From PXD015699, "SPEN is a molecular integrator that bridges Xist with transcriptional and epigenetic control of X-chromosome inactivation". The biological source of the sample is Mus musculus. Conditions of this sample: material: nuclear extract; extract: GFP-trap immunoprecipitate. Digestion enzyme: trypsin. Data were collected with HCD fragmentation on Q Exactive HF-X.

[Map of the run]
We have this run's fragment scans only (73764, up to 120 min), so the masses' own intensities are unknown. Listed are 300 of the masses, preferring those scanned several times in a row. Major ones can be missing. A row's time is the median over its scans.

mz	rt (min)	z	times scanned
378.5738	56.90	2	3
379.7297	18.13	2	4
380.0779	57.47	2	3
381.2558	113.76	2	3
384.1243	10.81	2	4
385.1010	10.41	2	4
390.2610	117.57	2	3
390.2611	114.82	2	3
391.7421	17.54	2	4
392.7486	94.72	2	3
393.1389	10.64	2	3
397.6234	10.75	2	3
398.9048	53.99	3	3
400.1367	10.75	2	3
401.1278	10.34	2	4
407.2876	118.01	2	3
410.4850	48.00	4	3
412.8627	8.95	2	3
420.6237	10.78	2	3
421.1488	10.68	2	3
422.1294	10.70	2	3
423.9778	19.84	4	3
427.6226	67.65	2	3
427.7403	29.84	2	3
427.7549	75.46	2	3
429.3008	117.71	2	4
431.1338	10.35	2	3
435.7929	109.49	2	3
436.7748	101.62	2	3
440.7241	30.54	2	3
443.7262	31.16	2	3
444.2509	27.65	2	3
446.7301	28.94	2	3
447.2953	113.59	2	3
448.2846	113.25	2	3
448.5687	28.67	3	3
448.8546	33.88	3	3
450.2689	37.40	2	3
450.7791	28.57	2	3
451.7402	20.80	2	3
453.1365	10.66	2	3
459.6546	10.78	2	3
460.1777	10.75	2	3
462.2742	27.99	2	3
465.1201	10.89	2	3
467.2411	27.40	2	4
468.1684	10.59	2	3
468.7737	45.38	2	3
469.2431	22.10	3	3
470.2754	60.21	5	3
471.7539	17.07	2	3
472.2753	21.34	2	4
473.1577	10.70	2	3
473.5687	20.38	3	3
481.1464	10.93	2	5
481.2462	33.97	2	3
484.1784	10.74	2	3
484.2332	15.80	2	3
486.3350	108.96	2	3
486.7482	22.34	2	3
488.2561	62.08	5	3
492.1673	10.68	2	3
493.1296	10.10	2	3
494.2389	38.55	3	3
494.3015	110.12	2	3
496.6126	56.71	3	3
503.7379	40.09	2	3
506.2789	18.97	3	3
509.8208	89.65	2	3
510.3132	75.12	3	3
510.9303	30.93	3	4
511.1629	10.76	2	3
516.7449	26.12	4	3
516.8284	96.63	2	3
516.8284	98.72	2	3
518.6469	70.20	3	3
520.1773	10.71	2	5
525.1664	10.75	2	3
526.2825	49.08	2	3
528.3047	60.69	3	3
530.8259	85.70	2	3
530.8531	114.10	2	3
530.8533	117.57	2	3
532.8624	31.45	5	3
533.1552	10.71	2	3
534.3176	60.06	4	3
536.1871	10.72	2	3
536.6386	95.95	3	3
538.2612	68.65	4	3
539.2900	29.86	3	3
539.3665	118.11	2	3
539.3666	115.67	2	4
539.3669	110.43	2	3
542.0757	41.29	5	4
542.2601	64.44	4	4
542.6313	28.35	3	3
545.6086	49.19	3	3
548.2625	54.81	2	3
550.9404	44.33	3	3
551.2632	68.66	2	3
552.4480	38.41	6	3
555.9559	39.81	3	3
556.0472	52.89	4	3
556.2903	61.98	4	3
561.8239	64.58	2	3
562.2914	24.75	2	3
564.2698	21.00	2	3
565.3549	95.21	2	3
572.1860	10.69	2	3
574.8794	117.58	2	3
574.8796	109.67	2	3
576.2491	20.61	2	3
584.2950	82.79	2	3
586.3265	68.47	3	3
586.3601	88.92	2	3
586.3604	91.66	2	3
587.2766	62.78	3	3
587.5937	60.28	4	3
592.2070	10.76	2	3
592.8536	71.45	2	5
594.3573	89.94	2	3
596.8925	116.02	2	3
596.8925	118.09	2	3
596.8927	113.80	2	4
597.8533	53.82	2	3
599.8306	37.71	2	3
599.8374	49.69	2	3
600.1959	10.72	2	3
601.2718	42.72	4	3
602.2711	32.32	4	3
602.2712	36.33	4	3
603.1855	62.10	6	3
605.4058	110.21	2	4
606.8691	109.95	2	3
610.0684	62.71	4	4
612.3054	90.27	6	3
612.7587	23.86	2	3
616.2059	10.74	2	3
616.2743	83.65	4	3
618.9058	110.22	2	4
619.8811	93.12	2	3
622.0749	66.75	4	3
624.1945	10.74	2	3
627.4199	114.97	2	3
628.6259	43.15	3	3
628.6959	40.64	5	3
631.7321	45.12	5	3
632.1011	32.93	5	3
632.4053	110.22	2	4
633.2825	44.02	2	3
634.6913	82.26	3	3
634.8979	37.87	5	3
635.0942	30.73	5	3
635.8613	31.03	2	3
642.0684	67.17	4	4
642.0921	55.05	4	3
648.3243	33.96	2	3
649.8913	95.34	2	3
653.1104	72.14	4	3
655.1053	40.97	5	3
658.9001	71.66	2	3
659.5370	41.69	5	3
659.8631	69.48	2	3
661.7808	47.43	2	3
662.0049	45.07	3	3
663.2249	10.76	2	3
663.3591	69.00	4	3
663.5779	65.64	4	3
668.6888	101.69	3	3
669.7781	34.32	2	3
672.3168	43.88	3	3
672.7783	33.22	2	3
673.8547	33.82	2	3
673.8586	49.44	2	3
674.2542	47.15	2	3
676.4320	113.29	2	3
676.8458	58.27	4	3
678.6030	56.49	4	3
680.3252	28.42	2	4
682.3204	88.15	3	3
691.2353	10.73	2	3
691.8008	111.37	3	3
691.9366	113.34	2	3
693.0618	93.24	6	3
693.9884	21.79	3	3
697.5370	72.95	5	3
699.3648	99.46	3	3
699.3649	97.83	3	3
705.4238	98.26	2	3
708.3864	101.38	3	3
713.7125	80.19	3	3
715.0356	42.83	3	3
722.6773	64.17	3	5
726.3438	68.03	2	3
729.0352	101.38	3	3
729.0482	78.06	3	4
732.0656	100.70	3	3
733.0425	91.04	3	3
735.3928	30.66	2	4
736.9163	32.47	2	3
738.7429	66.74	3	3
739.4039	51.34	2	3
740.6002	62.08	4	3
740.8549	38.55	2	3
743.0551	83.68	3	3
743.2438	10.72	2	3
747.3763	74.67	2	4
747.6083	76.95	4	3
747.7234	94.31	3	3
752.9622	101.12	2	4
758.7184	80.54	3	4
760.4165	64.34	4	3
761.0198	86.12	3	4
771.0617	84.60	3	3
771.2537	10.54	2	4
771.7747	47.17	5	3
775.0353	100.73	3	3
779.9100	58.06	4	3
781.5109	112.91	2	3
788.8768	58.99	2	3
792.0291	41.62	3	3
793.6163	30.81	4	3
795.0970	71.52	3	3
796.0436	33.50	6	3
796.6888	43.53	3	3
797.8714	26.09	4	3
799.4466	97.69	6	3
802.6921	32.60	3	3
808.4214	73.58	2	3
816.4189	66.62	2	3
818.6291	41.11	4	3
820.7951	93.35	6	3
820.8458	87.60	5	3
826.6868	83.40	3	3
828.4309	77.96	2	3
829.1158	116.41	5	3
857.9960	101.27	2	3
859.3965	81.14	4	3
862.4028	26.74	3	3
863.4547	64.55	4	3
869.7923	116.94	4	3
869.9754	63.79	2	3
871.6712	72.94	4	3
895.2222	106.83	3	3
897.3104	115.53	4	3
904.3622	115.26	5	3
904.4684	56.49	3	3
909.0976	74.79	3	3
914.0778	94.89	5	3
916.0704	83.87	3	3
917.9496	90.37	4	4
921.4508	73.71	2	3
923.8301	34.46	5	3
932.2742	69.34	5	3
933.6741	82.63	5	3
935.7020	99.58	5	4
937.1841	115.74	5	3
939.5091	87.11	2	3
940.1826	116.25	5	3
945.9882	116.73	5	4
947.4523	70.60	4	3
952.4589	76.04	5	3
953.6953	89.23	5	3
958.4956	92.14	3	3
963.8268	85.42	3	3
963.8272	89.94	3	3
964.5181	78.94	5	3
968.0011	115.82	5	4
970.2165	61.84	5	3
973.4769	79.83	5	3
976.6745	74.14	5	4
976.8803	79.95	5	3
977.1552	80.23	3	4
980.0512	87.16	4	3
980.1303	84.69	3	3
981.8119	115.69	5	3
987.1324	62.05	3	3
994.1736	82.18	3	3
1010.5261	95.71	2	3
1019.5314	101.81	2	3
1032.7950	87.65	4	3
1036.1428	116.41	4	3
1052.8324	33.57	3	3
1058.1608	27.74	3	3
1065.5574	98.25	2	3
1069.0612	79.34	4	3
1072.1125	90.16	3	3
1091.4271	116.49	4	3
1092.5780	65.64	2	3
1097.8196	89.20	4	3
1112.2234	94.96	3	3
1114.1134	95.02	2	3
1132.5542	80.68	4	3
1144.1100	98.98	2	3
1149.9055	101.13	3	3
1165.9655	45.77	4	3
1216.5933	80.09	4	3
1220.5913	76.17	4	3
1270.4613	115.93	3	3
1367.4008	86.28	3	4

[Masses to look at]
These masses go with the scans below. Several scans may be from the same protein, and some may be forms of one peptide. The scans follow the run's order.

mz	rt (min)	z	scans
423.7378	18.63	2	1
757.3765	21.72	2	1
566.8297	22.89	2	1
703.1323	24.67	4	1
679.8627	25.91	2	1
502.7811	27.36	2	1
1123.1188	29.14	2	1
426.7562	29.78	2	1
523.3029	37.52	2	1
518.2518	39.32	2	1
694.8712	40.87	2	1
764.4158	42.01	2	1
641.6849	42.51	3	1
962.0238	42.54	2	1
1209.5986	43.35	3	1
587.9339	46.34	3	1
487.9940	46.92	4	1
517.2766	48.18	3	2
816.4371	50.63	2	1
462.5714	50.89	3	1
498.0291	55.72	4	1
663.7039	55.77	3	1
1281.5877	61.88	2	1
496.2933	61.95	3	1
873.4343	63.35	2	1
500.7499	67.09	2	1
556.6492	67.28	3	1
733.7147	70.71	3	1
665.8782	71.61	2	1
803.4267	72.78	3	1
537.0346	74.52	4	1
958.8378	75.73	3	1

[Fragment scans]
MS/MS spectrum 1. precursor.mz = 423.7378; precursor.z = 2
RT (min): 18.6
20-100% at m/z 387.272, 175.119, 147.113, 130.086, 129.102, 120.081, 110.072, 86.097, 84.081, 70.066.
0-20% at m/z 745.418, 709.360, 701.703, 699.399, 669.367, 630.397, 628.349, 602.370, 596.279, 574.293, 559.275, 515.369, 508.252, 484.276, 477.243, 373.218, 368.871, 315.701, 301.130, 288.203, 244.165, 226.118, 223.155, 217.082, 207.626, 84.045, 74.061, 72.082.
Ranked matches:
* TDDKVIR	99%
From: Constitutive coactivator of PPAR-gamma-like protein 1 (FAM120A, Q6A0A9)
Ion assignments:
y1 +R	175.119
y2 +I	288.203
y3 +V	387.272
y4 +K	515.369
y5 +D	630.397
y5^2+	315.701
y6 +D	745.418
y6^2+	373.218
b2 +TD	217.082
b5 +DKV	559.275
a1	74.061
Imm-V	72.082
Imm-K-17	84.081
Imm-L/I	86.097

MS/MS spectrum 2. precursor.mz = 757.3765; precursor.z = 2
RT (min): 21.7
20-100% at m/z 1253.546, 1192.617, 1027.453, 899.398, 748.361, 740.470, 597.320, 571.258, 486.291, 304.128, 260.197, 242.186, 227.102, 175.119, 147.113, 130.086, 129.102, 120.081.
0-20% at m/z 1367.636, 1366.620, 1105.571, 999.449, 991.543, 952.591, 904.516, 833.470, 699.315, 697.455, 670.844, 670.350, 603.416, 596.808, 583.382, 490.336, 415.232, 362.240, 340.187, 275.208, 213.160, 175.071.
Ranked matches:
* SSFSNSADDIKSKK	99%
From: Chromobox protein homolog 5 (Cbx5, Q61686)
Ion assignments:
y1 +K	147.113
y2 +K	275.208
y3 +S	362.240
y4 +K	490.336
y5 +I	603.416
y7 +DD	833.470
y8 +A	904.516
y9 +S	991.543
y10 +N	1105.571
y11 +S	1192.617
y11^2+	596.808
y12^2+ +F	670.350
b2 +SS	175.071
b13	1367.636
y1-18	129.102
y1-17	130.086
b3-18	304.128
precursor-18^2+	748.361
Imm-F	120.081

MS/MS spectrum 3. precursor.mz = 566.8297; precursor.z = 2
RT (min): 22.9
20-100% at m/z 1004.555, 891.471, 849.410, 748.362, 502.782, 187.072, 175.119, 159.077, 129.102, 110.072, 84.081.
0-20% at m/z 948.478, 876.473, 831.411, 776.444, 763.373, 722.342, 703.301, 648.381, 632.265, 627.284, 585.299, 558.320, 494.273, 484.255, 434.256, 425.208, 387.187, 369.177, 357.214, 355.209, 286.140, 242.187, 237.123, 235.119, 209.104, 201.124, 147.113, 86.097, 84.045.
Ranked matches:
* KLDQTIMRK	99%
From: SWI/SNF-related matrix-associated actin-dependent regulator of chromatin subfamily D member 1 (Smarcd1, Q61466) (or a close relative)
Ion assignments:
y1 +K	147.113
y3 +MR	434.256
y5 +TI	648.381
y6 +Q	776.444
y7 +D	891.471
y8 +L	1004.555
y8^2+	502.782
b2 +KL	242.187
b3 +D	357.214
y1-18	129.102
y8-17^2+	494.273
precursor-17^2+	558.320
Imm-Q-17	84.045
Imm-K-17	84.081
Imm-L/I	86.097

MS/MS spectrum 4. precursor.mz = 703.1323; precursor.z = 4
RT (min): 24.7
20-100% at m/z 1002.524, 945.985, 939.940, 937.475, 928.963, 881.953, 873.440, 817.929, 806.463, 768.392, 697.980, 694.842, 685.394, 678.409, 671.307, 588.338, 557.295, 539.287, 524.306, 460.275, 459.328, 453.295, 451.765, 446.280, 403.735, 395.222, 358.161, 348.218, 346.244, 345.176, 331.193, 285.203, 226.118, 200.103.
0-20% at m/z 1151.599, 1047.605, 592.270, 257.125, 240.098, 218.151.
Ranked matches:
* KRPAPQQIQQVQQQAVQNRNHNAK	90%
From: SWI/SNF-related matrix-associated actin-dependent regulator of chromatin subfamily D member 1 (Smarcd1, Q61466)
Ion assignments:
y2 +AK	218.151
y10	1151.599
y13^2+ +QQQ	768.392
y14^2+ +V	817.929
y15^2+ +Q	881.953
y16^2+ +Q	945.985
y17^2+ +I	1002.524
b2 +KR	285.203
b4 +PA	453.295
b6 +PQ	678.409
b7 +Q	806.463
b7^2+	403.735
b8^2+ +I	460.275
b9 +Q	1047.605
b9^2+	524.306
b10^2+ +Q	588.338
y15-17^2+	873.440
y16-17^2+	937.475
b6-17^2+	331.193
b7-17^2+	395.222
b8-17^2+	451.765
int QA	200.103
int PQ	226.118
int QQ	257.125

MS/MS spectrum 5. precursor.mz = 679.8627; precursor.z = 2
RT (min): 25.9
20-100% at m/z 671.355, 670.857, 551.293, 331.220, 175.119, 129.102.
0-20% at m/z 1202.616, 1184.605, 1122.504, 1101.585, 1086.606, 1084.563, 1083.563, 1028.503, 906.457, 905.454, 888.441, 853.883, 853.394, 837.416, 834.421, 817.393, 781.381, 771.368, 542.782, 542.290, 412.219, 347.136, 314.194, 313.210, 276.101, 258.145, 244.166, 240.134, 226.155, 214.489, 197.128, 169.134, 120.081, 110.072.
Ranked matches:
* KEPVAGSPFDRR	90%
From: Hypermethylated in cancer 2 protein (Hic2, Q9JLZ6)
Ion assignments:
y1 +R	175.119
y2 +R	331.220
y7	834.421
y8 +A	905.454
y10 +PV	1101.585
y10^2+	551.293
b2 +KE	258.145
b10	1028.503
b11 +R	1184.605
y2-18	313.210
y2-17	314.194
y7-17	817.393
y10-18	1083.563
y10-17	1084.563
y10-18^2+	542.290
y10-17^2+	542.782
b2-18	240.134
precursor-18^2+	670.857
precursor-17^2+	671.355
int PV-28	169.134
int PV	197.128
int PVAGS	412.219
Imm-F	120.081
y8 13C	906.457

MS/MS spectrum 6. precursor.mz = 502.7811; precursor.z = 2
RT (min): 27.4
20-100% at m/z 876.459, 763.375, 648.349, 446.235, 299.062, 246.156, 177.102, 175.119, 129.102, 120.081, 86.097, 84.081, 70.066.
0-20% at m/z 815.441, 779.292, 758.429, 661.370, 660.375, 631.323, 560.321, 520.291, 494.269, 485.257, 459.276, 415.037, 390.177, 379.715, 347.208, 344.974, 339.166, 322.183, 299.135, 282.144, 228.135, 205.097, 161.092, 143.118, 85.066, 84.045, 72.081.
Relative to scan 3, the neutral mass is about 128.10 Da lighter. Moved by the same mass: scan 3's y5 to 520.291 (y4 here), y6 to 648.349 (y5 here), y7 to 763.375 (y6 here), y8 to 876.459 (y7 here).
Ranked matches:
* KLDQTIMR	99%
From: SWI/SNF-related matrix-associated actin-dependent regulator of chromatin subfamily D member 1 (Smarcd1, Q61466) (or a close relative)
Ion assignments:
y1 +R	175.119
y4 +TIM	520.291
y5 +Q	648.349
y6 +D	763.375
y7 +L	876.459
y5-17	631.323
precursor-17^2+	494.269
Imm-Q-17	84.045
Imm-K-17	84.081
Imm-L/I	86.097

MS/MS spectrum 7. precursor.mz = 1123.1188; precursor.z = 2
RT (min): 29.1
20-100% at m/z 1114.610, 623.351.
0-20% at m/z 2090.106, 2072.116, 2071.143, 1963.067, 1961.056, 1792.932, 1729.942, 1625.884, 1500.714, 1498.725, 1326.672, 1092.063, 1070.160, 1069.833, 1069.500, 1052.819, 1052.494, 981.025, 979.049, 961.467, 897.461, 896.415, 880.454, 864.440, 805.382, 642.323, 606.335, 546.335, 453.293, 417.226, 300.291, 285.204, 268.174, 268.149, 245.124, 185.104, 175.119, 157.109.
Ranked matches:
* KRPAPQQIQQVQQQAVQNR	90%
From: SWI/SNF-related matrix-associated actin-dependent regulator of chromatin subfamily D member 1 (Smarcd1, Q61466)
Ion assignments:
y1 +R	175.119
y3 +QN	417.226
y11	1326.672
y15	1792.932
y17 +PA	1961.056
y17^2+	981.025
b2 +KR	285.204
b4 +PA	453.293
b15	1729.942
b17^2+ +VQ	979.049
b18 +N	2071.143
y1-18	157.109
b2-17	268.174
precursor-17^2+	1114.610

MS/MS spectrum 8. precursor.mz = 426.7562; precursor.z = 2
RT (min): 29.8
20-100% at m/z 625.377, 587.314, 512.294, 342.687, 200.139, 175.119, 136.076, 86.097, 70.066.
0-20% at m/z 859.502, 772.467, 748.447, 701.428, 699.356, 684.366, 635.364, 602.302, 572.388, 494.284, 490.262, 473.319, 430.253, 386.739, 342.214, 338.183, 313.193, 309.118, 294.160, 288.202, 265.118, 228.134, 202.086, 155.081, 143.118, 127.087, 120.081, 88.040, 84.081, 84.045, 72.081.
Ranked matches:
* NLISHLR	85%
* another sequence or form	15%
From: Hypermethylated in cancer 2 protein (Hic2, Q9JLZ6)
Ion assignments:
y1 +R	175.119
y2 +L	288.202
y4 +SH	512.294
y5 +I	625.377
y5^2+	313.193
b2 +NL	228.134
y4-18	494.284
a2	200.139
int ISH	338.183
Imm-L/I	86.097

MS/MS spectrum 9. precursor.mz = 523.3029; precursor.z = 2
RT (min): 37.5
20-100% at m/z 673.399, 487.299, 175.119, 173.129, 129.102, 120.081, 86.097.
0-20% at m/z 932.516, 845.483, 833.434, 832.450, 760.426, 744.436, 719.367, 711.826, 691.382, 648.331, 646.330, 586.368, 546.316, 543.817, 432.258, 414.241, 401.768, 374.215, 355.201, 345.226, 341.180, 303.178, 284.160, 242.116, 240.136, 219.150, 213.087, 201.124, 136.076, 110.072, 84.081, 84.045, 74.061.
Ranked matches:
* LSTASVIQAR	98%
From: Hypermethylated in cancer 2 protein (Hic2, Q9JLZ6)
Ion assignments:
y1 +R	175.119
y3 +QA	374.215
y4 +I	487.299
y5 +V	586.368
y6 +S	673.399
y7 +A	744.436
y8 +T	845.483
y9 +S	932.516
b2 +LS	201.124
y8-18^2+	414.241
b3-18	284.160
b4-18	355.201
a2	173.129
Imm-T	74.061
Imm-Q-17	84.045
Imm-L/I	86.097

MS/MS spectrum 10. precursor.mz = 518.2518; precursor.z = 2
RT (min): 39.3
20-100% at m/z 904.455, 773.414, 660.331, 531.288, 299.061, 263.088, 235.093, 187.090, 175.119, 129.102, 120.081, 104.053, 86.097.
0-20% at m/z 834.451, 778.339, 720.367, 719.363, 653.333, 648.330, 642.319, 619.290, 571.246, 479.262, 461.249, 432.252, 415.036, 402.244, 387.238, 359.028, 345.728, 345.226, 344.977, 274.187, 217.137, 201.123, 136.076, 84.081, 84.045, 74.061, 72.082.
Ranked matches:
* MMLEEQVR	99%
From: Activator protein 4 (Tfap4, Q9JIZ5)
Ion assignments:
y1 +R	175.119
y2 +V	274.187
y3 +Q	402.244
y4 +E	531.288
y5 +E	660.331
y6 +L	773.414
y7 +M	904.455
b2 +MM	263.088
y5-18	642.319
a2	235.093
Imm-V	72.082
Imm-E-18	84.045
Imm-L/I	86.097
Imm-M	104.053

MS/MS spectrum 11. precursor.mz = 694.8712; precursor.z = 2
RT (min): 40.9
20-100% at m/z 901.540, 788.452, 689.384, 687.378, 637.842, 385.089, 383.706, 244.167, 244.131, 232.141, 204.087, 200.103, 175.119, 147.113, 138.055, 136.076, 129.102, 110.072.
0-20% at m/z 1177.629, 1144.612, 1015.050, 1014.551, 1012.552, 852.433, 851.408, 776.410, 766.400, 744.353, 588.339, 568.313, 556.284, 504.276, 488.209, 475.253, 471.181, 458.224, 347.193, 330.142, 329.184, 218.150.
Ranked matches:
* ASSNQLVTLQEAK	99%
From: Enhancer of polycomb homolog 2 (Epc2, Q8C0I4)
Ion assignments:
y1 +K	147.113
y2 +A	218.150
y3 +E	347.193
y4 +Q	475.253
y5 +L	588.339
y6 +T	689.384
y7 +V	788.452
y8 +L	901.540
b5	488.209
y1-18	129.102
y3-18	329.184
y4-17	458.224
b5-17	471.181
int SNQ	330.142

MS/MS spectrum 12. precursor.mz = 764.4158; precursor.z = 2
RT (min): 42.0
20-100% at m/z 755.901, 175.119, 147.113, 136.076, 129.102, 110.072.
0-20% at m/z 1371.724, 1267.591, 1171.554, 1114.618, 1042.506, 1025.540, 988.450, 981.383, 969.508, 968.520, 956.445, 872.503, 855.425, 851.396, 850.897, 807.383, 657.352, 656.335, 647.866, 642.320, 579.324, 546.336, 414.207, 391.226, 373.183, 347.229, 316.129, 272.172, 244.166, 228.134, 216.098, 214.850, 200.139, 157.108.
Ranked matches:
* RQELEQALGIRNT	99%
From: SWI/SNF-related matrix-associated actin-dependent regulator of chromatin subfamily D member 1 (Smarcd1, Q61466)
Ion assignments:
y8	872.503
y10 +LE	1114.618
y12 +QE	1371.724
b3 +RQE	414.207
b5 +LE	656.335
b7 +QA	855.425
b8 +L	968.520
b9 +G	1025.540
b11^2+ +IR	647.866
y2-18	216.098
y3-17	373.183
precursor-17^2+	755.901

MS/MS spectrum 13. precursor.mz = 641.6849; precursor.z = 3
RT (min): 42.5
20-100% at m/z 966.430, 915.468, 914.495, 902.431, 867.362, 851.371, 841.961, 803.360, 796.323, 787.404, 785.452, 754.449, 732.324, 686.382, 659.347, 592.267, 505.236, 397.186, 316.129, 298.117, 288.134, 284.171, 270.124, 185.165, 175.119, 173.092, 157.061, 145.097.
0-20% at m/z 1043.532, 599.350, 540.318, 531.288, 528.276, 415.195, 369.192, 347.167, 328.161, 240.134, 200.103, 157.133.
Ranked matches:
* VIAQQVQLQQQQEQVR	90%
From: Activator protein 4 (Tfap4, Q9JIZ5)
Ion assignments:
y1 +R	175.119
y4 +EQV	531.288
y5 +Q	659.347
y6 +Q	787.404
y7 +Q	915.468
y8 +Q	1043.532
b5	540.318
a2	185.165
Probably mixed in: REEIIIQKEVSPEVVR (3+), giving b3 415.195, b4 528.276, y5 599.350, y6 686.382, b6 754.449, y7 785.452, y8 914.495

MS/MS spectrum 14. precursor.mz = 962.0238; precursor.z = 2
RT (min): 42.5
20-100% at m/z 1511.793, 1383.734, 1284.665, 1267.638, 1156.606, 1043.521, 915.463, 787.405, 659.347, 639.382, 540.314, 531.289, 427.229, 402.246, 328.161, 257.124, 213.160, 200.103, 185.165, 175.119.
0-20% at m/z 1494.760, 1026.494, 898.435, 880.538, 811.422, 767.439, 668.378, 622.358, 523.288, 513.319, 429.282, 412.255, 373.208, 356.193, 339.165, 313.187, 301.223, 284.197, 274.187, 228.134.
The same neutral mass as scan 13, in a different charge state and at about the same time. The peaks in common include scan 13's b5, y1, y4, y5, y6, y7 and y8.
Ranked matches:
* VIAQQVQLQQQQEQVR	99%
From: Activator protein 4 (Tfap4, Q9JIZ5)
Ion assignments:
y1 +R	175.119
y2 +V	274.187
y3 +Q	402.246
y4 +E	531.289
y5 +Q	659.347
y6 +Q	787.405
y7 +Q	915.463
y8 +Q	1043.521
y9 +L	1156.606
y10 +Q	1284.665
y11 +V	1383.734
y12 +Q	1511.793
b2 +VI	213.160
b3 +A	284.197
b4 +Q	412.255
b5 +Q	540.314
b6 +V	639.382
b7 +Q	767.439
y7-17	898.435
y8-17	1026.494
y10-17	1267.638
y12-17	1494.760
y13-18^2+	811.422
b5-17	523.288
b6-17	622.358
a2	185.165
int AQ	200.103
int QV	228.134
int QQ	257.124
int IAQ	313.187
int AQQ	328.161
int QQV	356.193
int AQQV	427.229

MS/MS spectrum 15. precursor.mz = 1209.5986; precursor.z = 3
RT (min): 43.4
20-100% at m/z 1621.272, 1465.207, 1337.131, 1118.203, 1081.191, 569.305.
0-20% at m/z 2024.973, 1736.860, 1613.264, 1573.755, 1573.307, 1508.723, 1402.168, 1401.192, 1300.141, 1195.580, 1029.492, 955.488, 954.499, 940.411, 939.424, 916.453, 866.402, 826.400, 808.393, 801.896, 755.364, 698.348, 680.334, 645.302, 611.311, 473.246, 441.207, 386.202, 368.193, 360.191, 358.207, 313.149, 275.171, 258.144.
Ranked matches:
* GSLQPQSGAKPTQASATWVEGTASTRPPSSSTGPGSR	90%
From: Zinc finger protein 219 (Znf219, Q6IQX8)
Ion assignments:
y5	473.246
y11	1029.492
y17^2+	801.896
y18^2+ +E	866.402
y27^2+	1337.131
y28^2+ +K	1401.192
y30^2+ +GA	1465.207
y31^2+ +S	1508.723
y33^2+ +PQ	1621.272
b3 +GSL	258.144
b4 +Q	386.202
b6 +PQ	611.311
b7 +S	698.348
b8 +G	755.364
b9 +A	826.400
b10 +K	954.499
b20	2024.973
b4-18	368.193
b7-18	680.334
b9-18	808.393
a4	358.207
int PQS	313.149
int QPQS	441.207
int PQSGAK	569.305

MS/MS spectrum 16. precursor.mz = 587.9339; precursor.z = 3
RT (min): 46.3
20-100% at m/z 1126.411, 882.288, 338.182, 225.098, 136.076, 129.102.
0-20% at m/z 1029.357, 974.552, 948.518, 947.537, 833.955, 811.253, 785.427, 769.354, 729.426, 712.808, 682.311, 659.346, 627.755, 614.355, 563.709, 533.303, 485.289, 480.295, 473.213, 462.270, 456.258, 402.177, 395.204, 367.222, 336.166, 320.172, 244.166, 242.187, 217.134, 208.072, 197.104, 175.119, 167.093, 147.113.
Ranked matches:
* SHLGLKPFACDE[-18.0106]CGM[+15.9949]R	45%
* SHLGLKPFACD[-18.0106]ECGM[+15.9949]R	45%
* another sequence or form	10%
Localization is not certain.
From: Hypermethylated in cancer 2 protein (Hic2, Q9JLZ6)
Ion assignments for the first candidate:
y1 +R	175.119
y7	811.253
y8 +A	882.288
y9 +F	1029.357
y10 +P	1126.411
y10^2+	563.709
y11^2+ +K	627.755
y13^2+ +GL	712.808
y14^2+ +L	769.354
b2 +SH	225.098
b3 +L	338.182
b4 +G	395.204
b7^2+ +LKP	367.222
b3-18	320.172
a2	197.104
int LK	242.187

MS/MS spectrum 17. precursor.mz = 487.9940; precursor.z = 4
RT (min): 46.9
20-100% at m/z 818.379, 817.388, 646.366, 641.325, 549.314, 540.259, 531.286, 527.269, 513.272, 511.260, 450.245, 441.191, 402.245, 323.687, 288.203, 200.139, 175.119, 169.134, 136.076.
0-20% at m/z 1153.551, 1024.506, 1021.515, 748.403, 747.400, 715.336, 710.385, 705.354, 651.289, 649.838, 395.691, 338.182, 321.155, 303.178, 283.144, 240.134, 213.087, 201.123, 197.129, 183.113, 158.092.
Ranked matches:
* KEAENPREVLDQVCYR	90%
From: Splicing factor 3A subunit 1 (Sf3a1, Q8K4Z5)
Ion assignments:
y1 +R	175.119
y2 +Y	338.182
y3 +C	441.191
y4 +V	540.259
b9^2+	527.269
b11^2+ +LD	641.325
b12^2+ +Q	705.354
y1-17	158.092
y2-17	321.155
y5-17	651.289
b2-18	240.134
int PREVLD	710.385
Imm-Y	136.076

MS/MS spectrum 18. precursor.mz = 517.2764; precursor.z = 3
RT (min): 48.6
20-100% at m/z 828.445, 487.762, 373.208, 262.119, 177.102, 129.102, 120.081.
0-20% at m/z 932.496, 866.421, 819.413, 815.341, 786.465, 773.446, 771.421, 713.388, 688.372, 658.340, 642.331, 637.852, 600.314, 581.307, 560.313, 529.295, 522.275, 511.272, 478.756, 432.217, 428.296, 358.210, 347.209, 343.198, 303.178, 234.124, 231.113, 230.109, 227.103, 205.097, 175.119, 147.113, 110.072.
Ranked matches:
* QFLTQLMQKEQR	99%
From: Splicing factor 3A subunit 1 (Sf3a1, Q8K4Z5)
Ion assignments:
y1 +R	175.119
y2 +Q	303.178
y3 +E	432.217
y4 +K	560.313
y5 +Q	688.372
y6 +M	819.413
y7 +L	932.496
y9^2+ +TQ	581.307
y10^2+ +L	637.852
b5-18	600.314
precursor-18^3+	511.272
int LTQ	343.198
Imm-F	120.081

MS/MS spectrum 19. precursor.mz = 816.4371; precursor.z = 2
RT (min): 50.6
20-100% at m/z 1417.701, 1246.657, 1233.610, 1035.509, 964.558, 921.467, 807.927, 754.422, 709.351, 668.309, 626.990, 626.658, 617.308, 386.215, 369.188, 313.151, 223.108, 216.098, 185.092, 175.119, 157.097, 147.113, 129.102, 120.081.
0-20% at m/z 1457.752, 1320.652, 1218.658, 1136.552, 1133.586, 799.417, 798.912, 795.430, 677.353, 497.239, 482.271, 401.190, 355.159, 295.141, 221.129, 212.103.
Ranked matches:
* SYGGFRPLPSALPNR	90%
From: Zinc finger protein 219 (Znf219, Q6IQX8)
Ion assignments:
y1 +R	175.119
y3 +PN	386.215
y7	754.422
y9 +PL	964.558
b6	668.309
b12	1246.657
b14 +PN	1457.752
y3-17	369.188
y4-17	482.271
a2	223.108
a12	1218.658
precursor-17^2+	807.927
Imm-F	120.081
Probably mixed in: TNPSPTNPFSSDLQK (2+), giving y1 147.113, b2 216.098, b3 313.151, b5 497.239, y8 921.467, y9 1035.509, y10 1136.552, y11 1233.610, y12 1320.652, y13 1417.701

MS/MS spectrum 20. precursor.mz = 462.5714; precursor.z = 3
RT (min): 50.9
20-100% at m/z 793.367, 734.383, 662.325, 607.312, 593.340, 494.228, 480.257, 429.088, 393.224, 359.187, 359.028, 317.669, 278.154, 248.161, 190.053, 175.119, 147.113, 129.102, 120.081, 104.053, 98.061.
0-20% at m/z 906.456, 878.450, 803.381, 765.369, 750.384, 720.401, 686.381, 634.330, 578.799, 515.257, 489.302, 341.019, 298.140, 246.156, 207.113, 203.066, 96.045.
Ranked matches:
* TQREFMLSFAR	99%
From: SWI/SNF-related matrix-associated actin-dependent regulator of chromatin subfamily D member 1 (Smarcd1, Q61466)
Ion assignments:
y1 +R	175.119
y2 +A	246.156
y3 +F	393.224
y4 +S	480.257
y5 +L	593.340
y9^2+	578.799
b4	515.257
b5 +F	662.325
b6 +M	793.367
b7 +L	906.456
a5	634.330
a6	765.369
a7	878.450
Imm-M	104.053
Imm-F	120.081

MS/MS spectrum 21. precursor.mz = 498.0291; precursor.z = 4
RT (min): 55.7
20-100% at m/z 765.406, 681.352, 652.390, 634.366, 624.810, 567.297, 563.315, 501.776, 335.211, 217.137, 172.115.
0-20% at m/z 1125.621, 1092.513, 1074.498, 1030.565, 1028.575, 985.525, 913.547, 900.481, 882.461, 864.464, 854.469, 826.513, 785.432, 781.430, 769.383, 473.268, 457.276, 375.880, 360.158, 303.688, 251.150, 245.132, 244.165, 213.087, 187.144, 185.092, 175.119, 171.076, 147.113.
Ranked matches:
* GVLHQVMVPDSEALRIPK	90%
From: DnaJ homolog subfamily C member 11 (Dnajc11, Q5U458)
Ion assignments:
y1 +K	147.113
y2 +P	244.165
y7	826.513
y8 +S	913.547
y8^2+	457.276
y9 +D	1028.575
y10 +P	1125.621
y10^2+	563.315
y10^3+	375.880
b6	634.366
b7 +M	765.406

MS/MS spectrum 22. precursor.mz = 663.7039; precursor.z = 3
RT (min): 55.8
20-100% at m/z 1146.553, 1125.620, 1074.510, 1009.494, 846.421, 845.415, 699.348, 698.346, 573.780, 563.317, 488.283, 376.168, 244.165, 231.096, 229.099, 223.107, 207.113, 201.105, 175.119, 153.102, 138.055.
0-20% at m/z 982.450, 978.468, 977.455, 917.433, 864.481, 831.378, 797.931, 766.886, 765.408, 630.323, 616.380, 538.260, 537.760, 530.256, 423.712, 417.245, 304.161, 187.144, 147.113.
The same neutral mass as scan 21, at another charge and at about the same time. Recurring here: scan 21's b7, y1, y2, y10 and y10^2+.
Ranked matches:
* GVLHQVMVPDSEALRIPK	60%
* another sequence or form	40%
From: DnaJ homolog subfamily C member 11 (Dnajc11, Q5U458), if the peptide is right
Ion assignments:
y1 +K	147.113
y2 +P	244.165
y10	1125.620
y10^2+	563.317
b7	765.408
b8 +V	864.481
b11-17	1146.553
b11-17^2+	573.780

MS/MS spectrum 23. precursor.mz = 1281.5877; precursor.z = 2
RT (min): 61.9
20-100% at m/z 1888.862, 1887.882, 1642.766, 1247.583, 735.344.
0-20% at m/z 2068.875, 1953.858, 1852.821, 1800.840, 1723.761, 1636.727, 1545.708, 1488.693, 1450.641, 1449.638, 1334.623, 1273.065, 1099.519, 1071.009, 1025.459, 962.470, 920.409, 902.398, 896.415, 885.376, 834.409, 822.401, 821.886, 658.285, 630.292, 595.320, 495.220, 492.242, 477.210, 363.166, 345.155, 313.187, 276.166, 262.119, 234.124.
Ranked matches:
* YSNGPGVSGTPGPGSPGMGAVGWSETR	99%
From: Zinc finger protein 219 (Znf219, Q6IQX8)
Ion assignments:
y2 +TR	276.166
y4 +SE	492.242
y6 +GW	735.344
y7 +V	834.409
y9 +GA	962.470
y12 +PGM	1247.583
y13 +S	1334.623
y15 +PG	1488.693
y16 +G	1545.708
y17 +P	1642.766
y17^2+	821.886
y19 +GT	1800.840
y20 +S	1887.882
y23^2+ +PGV	1071.009
y24^2+ +G	1099.519
b10	920.409
b7-17	658.285
b10-18	902.398
precursor-17^2+	1273.065

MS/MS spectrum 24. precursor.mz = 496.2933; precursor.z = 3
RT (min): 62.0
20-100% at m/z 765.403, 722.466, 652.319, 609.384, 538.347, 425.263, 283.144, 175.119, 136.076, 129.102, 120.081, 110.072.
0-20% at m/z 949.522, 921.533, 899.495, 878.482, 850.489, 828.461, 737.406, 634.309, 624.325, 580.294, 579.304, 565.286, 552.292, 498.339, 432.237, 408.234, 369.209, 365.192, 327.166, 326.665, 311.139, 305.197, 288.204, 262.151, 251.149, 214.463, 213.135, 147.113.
Ranked matches:
* FRFNSILALHLR	99%
From: Zinc finger protein 219 (Znf219, Q6IQX8)
Ion assignments:
y1 +R	175.119
y2 +L	288.204
y3 +H	425.263
y3^2+	213.135
y4 +L	538.347
y5 +A	609.384
y5^2+	305.197
y6 +L	722.466
b4	565.286
b4^2+	283.144
b5 +S	652.319
b5^2+	326.665
b6 +I	765.403
b7 +L	878.482
b8 +A	949.522
y3-17	408.234
b5-18	634.309
a5	624.325
a6	737.406
a7	850.489
a8	921.533
int LH	251.149
Imm-H	110.072
Imm-F	120.081

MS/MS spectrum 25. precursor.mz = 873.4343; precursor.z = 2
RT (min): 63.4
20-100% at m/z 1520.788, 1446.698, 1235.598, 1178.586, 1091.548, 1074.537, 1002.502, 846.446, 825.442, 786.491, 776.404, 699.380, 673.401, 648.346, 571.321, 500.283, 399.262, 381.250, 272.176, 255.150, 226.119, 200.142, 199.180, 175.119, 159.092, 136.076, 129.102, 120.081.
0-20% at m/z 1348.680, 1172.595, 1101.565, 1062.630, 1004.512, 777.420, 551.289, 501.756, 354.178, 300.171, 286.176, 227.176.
Ranked matches:
* WIGSDLNNFGAAPQQK	90%
From: Transcription factor E2F6 (E2f6, O54917)
Ion assignments:
y4	500.283
y5 +A	571.321
y7 +GA	699.380
y8 +F	846.446
y10 +NN	1074.537
y14	1446.698
b2 +WI	300.171
y1-18	129.102
a2	272.176
int PQQ	354.178
Imm-F	120.081
Imm-W	159.092

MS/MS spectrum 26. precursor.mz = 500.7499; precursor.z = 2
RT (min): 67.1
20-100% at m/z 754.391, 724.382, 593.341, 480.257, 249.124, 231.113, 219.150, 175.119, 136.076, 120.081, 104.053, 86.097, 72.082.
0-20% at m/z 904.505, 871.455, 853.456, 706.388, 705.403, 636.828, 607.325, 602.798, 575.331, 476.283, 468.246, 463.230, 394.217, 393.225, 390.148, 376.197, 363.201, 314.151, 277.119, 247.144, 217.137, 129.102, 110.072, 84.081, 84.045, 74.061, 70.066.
Against scan 20, this peptide measures about 385.21 Da lighter. Shared peaks include scan 20's y1, y3, y4 and y5. Shifted by that mass: scan 20's b5 to 277.119 (b2 here).
Ranked matches:
* EFMLSFAR	99%
From: SWI/SNF-related matrix-associated actin-dependent regulator of chromatin subfamily D member 1 (Smarcd1, Q61466)
Ion assignments:
y1 +R	175.119
y3 +FA	393.225
y4 +S	480.257
y5 +L	593.341
y6 +M	724.382
y7 +F	871.455
b2 +EF	277.119
y3-17	376.197
y4-17	463.230
y5-18	575.331
b3-18	390.148
a2	249.124
Imm-E-18	84.045
Imm-L/I	86.097
Imm-M	104.053
Imm-F	120.081

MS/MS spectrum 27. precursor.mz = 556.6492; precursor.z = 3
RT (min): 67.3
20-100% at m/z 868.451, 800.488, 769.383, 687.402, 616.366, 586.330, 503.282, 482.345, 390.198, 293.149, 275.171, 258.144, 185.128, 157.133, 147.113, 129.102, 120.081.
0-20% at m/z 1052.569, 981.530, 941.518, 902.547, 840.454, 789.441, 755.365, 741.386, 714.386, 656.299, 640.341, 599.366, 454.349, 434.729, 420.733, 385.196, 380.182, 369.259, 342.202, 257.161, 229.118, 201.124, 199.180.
Ranked matches:
* LSRGPEEVLALIDQK	99%
From: HAUS augmin-like complex subunit 5 (Haus5, Q9D786)
Ion assignments:
y1 +K	147.113
y2 +Q	275.171
y3 +D	390.198
y4 +I	503.282
y5 +L	616.366
y6 +A	687.402
y7 +L	800.488
b2 +LS	201.124
b6	640.341
b7 +E	769.383
b7^2+	385.196
b8 +V	868.451
b8^2+	434.729
b9 +L	981.530
b10 +A	1052.569
y1-18	129.102
y2-18	257.161
y2-17	258.144
a7	741.386
a8	840.454
int LA-28	157.133
int LA	185.128
int EV	229.118
int EVL	342.202

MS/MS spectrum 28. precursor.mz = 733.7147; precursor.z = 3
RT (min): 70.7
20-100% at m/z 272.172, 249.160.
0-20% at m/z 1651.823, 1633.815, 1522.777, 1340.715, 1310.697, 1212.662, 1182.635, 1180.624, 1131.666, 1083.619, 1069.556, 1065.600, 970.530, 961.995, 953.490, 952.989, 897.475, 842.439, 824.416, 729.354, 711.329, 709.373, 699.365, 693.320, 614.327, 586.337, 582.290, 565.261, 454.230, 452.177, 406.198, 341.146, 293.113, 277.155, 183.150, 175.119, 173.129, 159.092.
Ranked matches:
* LYEPDQLQELKIDNLDPR	99%
From: Constitutive coactivator of PPAR-gamma-like protein 1 (FAM120A, Q6A0A9)
Ion assignments:
y1 +R	175.119
y2 +P	272.172
y5 +NLD	614.327
y6 +D	729.354
y7 +I	842.439
y8 +K	970.530
y9 +L	1083.619
y10 +E	1212.662
y11 +Q	1340.715
y15^2+	897.475
y16^2+ +E	961.995
b2 +LY	277.155
b3 +E	406.198
y9-18	1065.600
y16-18^2+	952.989
a2	249.160
int YE	293.113
int PDQ	341.146
int PDQL	454.230
int PDQLQ	582.290
int PDQLQE	711.329
y16-18^2+ 13C	953.490

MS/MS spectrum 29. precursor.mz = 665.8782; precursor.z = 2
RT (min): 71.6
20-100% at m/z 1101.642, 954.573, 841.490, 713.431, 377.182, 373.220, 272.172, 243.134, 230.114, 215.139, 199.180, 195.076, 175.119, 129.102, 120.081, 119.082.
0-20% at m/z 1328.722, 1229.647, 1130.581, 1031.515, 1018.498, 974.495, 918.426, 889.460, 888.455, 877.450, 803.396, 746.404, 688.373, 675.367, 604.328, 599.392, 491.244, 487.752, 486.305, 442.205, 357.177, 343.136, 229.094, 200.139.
Ranked matches:
* TQFLQNLLTPR	99%
From: HAUS augmin-like complex subunit 5 (Haus5, Q9D786)
Ion assignments:
y1 +R	175.119
y2 +P	272.172
y3 +T	373.220
y4 +L	486.305
y5 +L	599.392
y6 +N	713.431
y7 +Q	841.490
y8 +L	954.573
y9 +F	1101.642
b2 +TQ	230.114
b3 +F	377.182
int LT	215.139
Imm-F	120.081

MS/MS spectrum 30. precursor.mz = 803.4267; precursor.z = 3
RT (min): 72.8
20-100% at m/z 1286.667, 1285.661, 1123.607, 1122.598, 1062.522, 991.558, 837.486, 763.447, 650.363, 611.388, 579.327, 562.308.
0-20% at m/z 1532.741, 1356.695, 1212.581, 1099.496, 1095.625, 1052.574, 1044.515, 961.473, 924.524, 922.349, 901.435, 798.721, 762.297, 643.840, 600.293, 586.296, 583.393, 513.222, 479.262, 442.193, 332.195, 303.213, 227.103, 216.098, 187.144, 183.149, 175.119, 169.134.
Ranked matches:
* IRELVPESQAYMDLLAFERK	99%
From: SWI/SNF-related matrix-associated actin-dependent regulator of chromatin subfamily D member 1 (Smarcd1, Q61466) (or a close relative)
Ion assignments:
y2 +RK	303.213
y4 +FE	579.327
y5 +A	650.363
y6 +L	763.447
y8 +DL	991.558
y9 +M	1122.598
y10 +Y	1285.661
y11 +A	1356.695
b5	611.388
b7 +PE	837.486
b9 +SQ	1052.574
b10 +A	1123.607
b10^2+	562.308
b11 +Y	1286.667
b11^2+	643.840
b13 +MD	1532.741
a5	583.393
int SQ	216.098
int PE	227.103
int LAF	332.195
int PESQ	442.193

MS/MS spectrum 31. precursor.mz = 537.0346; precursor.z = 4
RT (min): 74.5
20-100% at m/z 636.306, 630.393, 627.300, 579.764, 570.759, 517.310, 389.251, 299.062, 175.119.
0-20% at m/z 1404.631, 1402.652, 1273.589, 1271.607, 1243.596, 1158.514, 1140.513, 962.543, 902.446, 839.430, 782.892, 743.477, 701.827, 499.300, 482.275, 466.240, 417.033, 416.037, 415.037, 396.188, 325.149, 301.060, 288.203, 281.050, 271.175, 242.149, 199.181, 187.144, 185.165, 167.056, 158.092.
Ranked matches:
* TTDHLRDTMSLMILQTIR	90%
From: General transcription factor 3C polypeptide 5 (Gtf3c5, Q8R2T8)
Ion assignments:
y1 +R	175.119
y2 +I	288.203
y3 +T	389.251
y4 +Q	517.310
y5 +L	630.393
y6 +I	743.477
b10	1158.514
b10^2+	579.764
b11 +L	1271.607
b11^2+	636.306
b12 +M	1402.652
b12^2+	701.827
y1-17	158.092
y2-17	271.175
y4-18	499.300
b10-18	1140.513
b10-18^2+	570.759
b11-18^2+	627.300
int LQ	242.149

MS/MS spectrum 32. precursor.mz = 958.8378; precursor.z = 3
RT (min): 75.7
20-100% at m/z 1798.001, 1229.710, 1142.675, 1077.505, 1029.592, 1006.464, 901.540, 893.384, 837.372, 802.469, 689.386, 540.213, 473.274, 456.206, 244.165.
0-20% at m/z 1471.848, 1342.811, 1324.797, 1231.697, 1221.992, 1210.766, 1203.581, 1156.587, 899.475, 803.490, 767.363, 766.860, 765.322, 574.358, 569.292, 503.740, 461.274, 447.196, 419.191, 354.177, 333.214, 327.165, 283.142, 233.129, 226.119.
Ranked matches:
* GNHSGSPGAQLAPTQELSLQVLDLQSVK	99%
From: Chromobox protein homolog 2 (Cbx2, P30658)
Ion assignments:
y3 +SVK	333.214
y4 +Q	461.274
y5 +L	574.358
y6 +D	689.386
y7 +L	802.469
y8 +V	901.540
y9 +Q	1029.592
y10 +L	1142.675
y11 +S	1229.710
y12 +L	1342.811
y13 +E	1471.848
y16 +PTQ	1798.001
b6	540.213
b9 +PGA	765.322
b10 +Q	893.384
b10^2+	447.196
b11 +L	1006.464
b11^2+	503.740
b12 +A	1077.505
b16^2+	766.860
y12-18	1324.797
int PGA	226.119
int PTQ	327.165
int PGAQ	354.177
int PTQE	456.206
int PTQEL	569.292
b16^2+ 13C	767.363

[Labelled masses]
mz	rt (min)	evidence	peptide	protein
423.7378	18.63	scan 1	TDDKVIR	FAM120A
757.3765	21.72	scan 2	SSFSNSADDIKSKK	Cbx5
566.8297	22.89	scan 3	KLDQTIMRK	Smarcd1 (or a close relative)
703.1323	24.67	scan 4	KRPAPQQIQQVQQQAVQNRNHNAK	Smarcd1
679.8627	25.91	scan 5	KEPVAGSPFDRR	Hic2
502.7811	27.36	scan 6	KLDQTIMR	Smarcd1 (or a close relative)
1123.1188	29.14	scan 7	KRPAPQQIQQVQQQAVQNR	Smarcd1
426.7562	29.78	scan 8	NLISHLR	Hic2
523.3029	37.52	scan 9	LSTASVIQAR	Hic2
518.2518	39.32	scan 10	MMLEEQVR	Tfap4
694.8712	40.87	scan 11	ASSNQLVTLQEAK	Epc2
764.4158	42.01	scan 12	RQELEQALGIRNT	Smarcd1
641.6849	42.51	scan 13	VIAQQVQLQQQQEQVR	Tfap4
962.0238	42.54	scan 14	VIAQQVQLQQQQEQVR	Tfap4
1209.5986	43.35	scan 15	GSLQPQSGAKPTQASATWVEGTASTRPPSSSTGPGSR	Znf219
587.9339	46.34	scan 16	SHLGLKPFACDE[-18.0106]CGM[+15.9949]R (site uncertain)	Hic2
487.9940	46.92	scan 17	KEAENPREVLDQVCYR	Sf3a1
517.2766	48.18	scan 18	QFLTQLMQKEQR	Sf3a1
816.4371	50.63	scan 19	SYGGFRPLPSALPNR	Znf219
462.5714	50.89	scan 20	TQREFMLSFAR	Smarcd1
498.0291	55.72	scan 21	GVLHQVMVPDSEALRIPK	Dnajc11
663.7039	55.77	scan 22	GVLHQVMVPDSEALRIPK (uncertain)	Dnajc11, if the peptide is right
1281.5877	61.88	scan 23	YSNGPGVSGTPGPGSPGMGAVGWSETR	Znf219
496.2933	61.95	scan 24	FRFNSILALHLR	Znf219
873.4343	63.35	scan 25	WIGSDLNNFGAAPQQK	E2f6
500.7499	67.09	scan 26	EFMLSFAR	Smarcd1
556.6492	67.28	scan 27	LSRGPEEVLALIDQK	Haus5
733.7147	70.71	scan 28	LYEPDQLQELKIDNLDPR	FAM120A
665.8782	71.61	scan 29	TQFLQNLLTPR	Haus5
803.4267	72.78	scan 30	IRELVPESQAYMDLLAFERK	Smarcd1 (or a close relative)
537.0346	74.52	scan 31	TTDHLRDTMSLMILQTIR	Gtf3c5
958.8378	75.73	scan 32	GNHSGSPGAQLAPTQELSLQVLDLQSVK	Cbx2

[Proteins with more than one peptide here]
- Scans 1 and 28: 2 peptides of Constitutive coactivator of PPAR-gamma-like protein 1 (FAM120A, Q6A0A9). These scans cover residues 314-320 and 746-763 of its 1112 residues.
- Scans 3, 4, 6, 7, 12, 20, 26 and 30: 8 peptides of SWI/SNF-related matrix-associated actin-dependent regulator of chromatin subfamily D member 1 (Smarcd1, Q61466). These scans cover residues 101-124, 137-164, 436-446 and 503-515 of its 515 residues. 3 of the peptides could also come from a close relative.
- Scans 5, 8, 9 and 16: 4 peptides of Hypermethylated in cancer 2 protein (Hic2, Q9JLZ6). These scans cover residues 165-174, 343-354, 558-573 and 607-613 of its 619 residues.
- Scans 10, 13 and 14: 2 peptides of Activator protein 4 (Tfap4, Q9JIZ5). These scans cover residues 170-177 and 190-205 of its 338 residues.
- Scans 15, 19, 23 and 24: 4 peptides of Zinc finger protein 219 (Znf219, Q6IQX8). These scans cover residues 29-55, 70-81, 406-420 and 574-610 of its 726 residues.
- Scans 17 and 18: 2 peptides of Splicing factor 3A subunit 1 (Sf3a1, Q8K4Z5). These scans cover residues 180-191 and 231-246 of its 791 residues.
- Scans 27 and 29: 2 peptides of HAUS augmin-like complex subunit 5 (Haus5, Q9D786). These scans cover residues 196-206 and 414-428 of its 619 residues.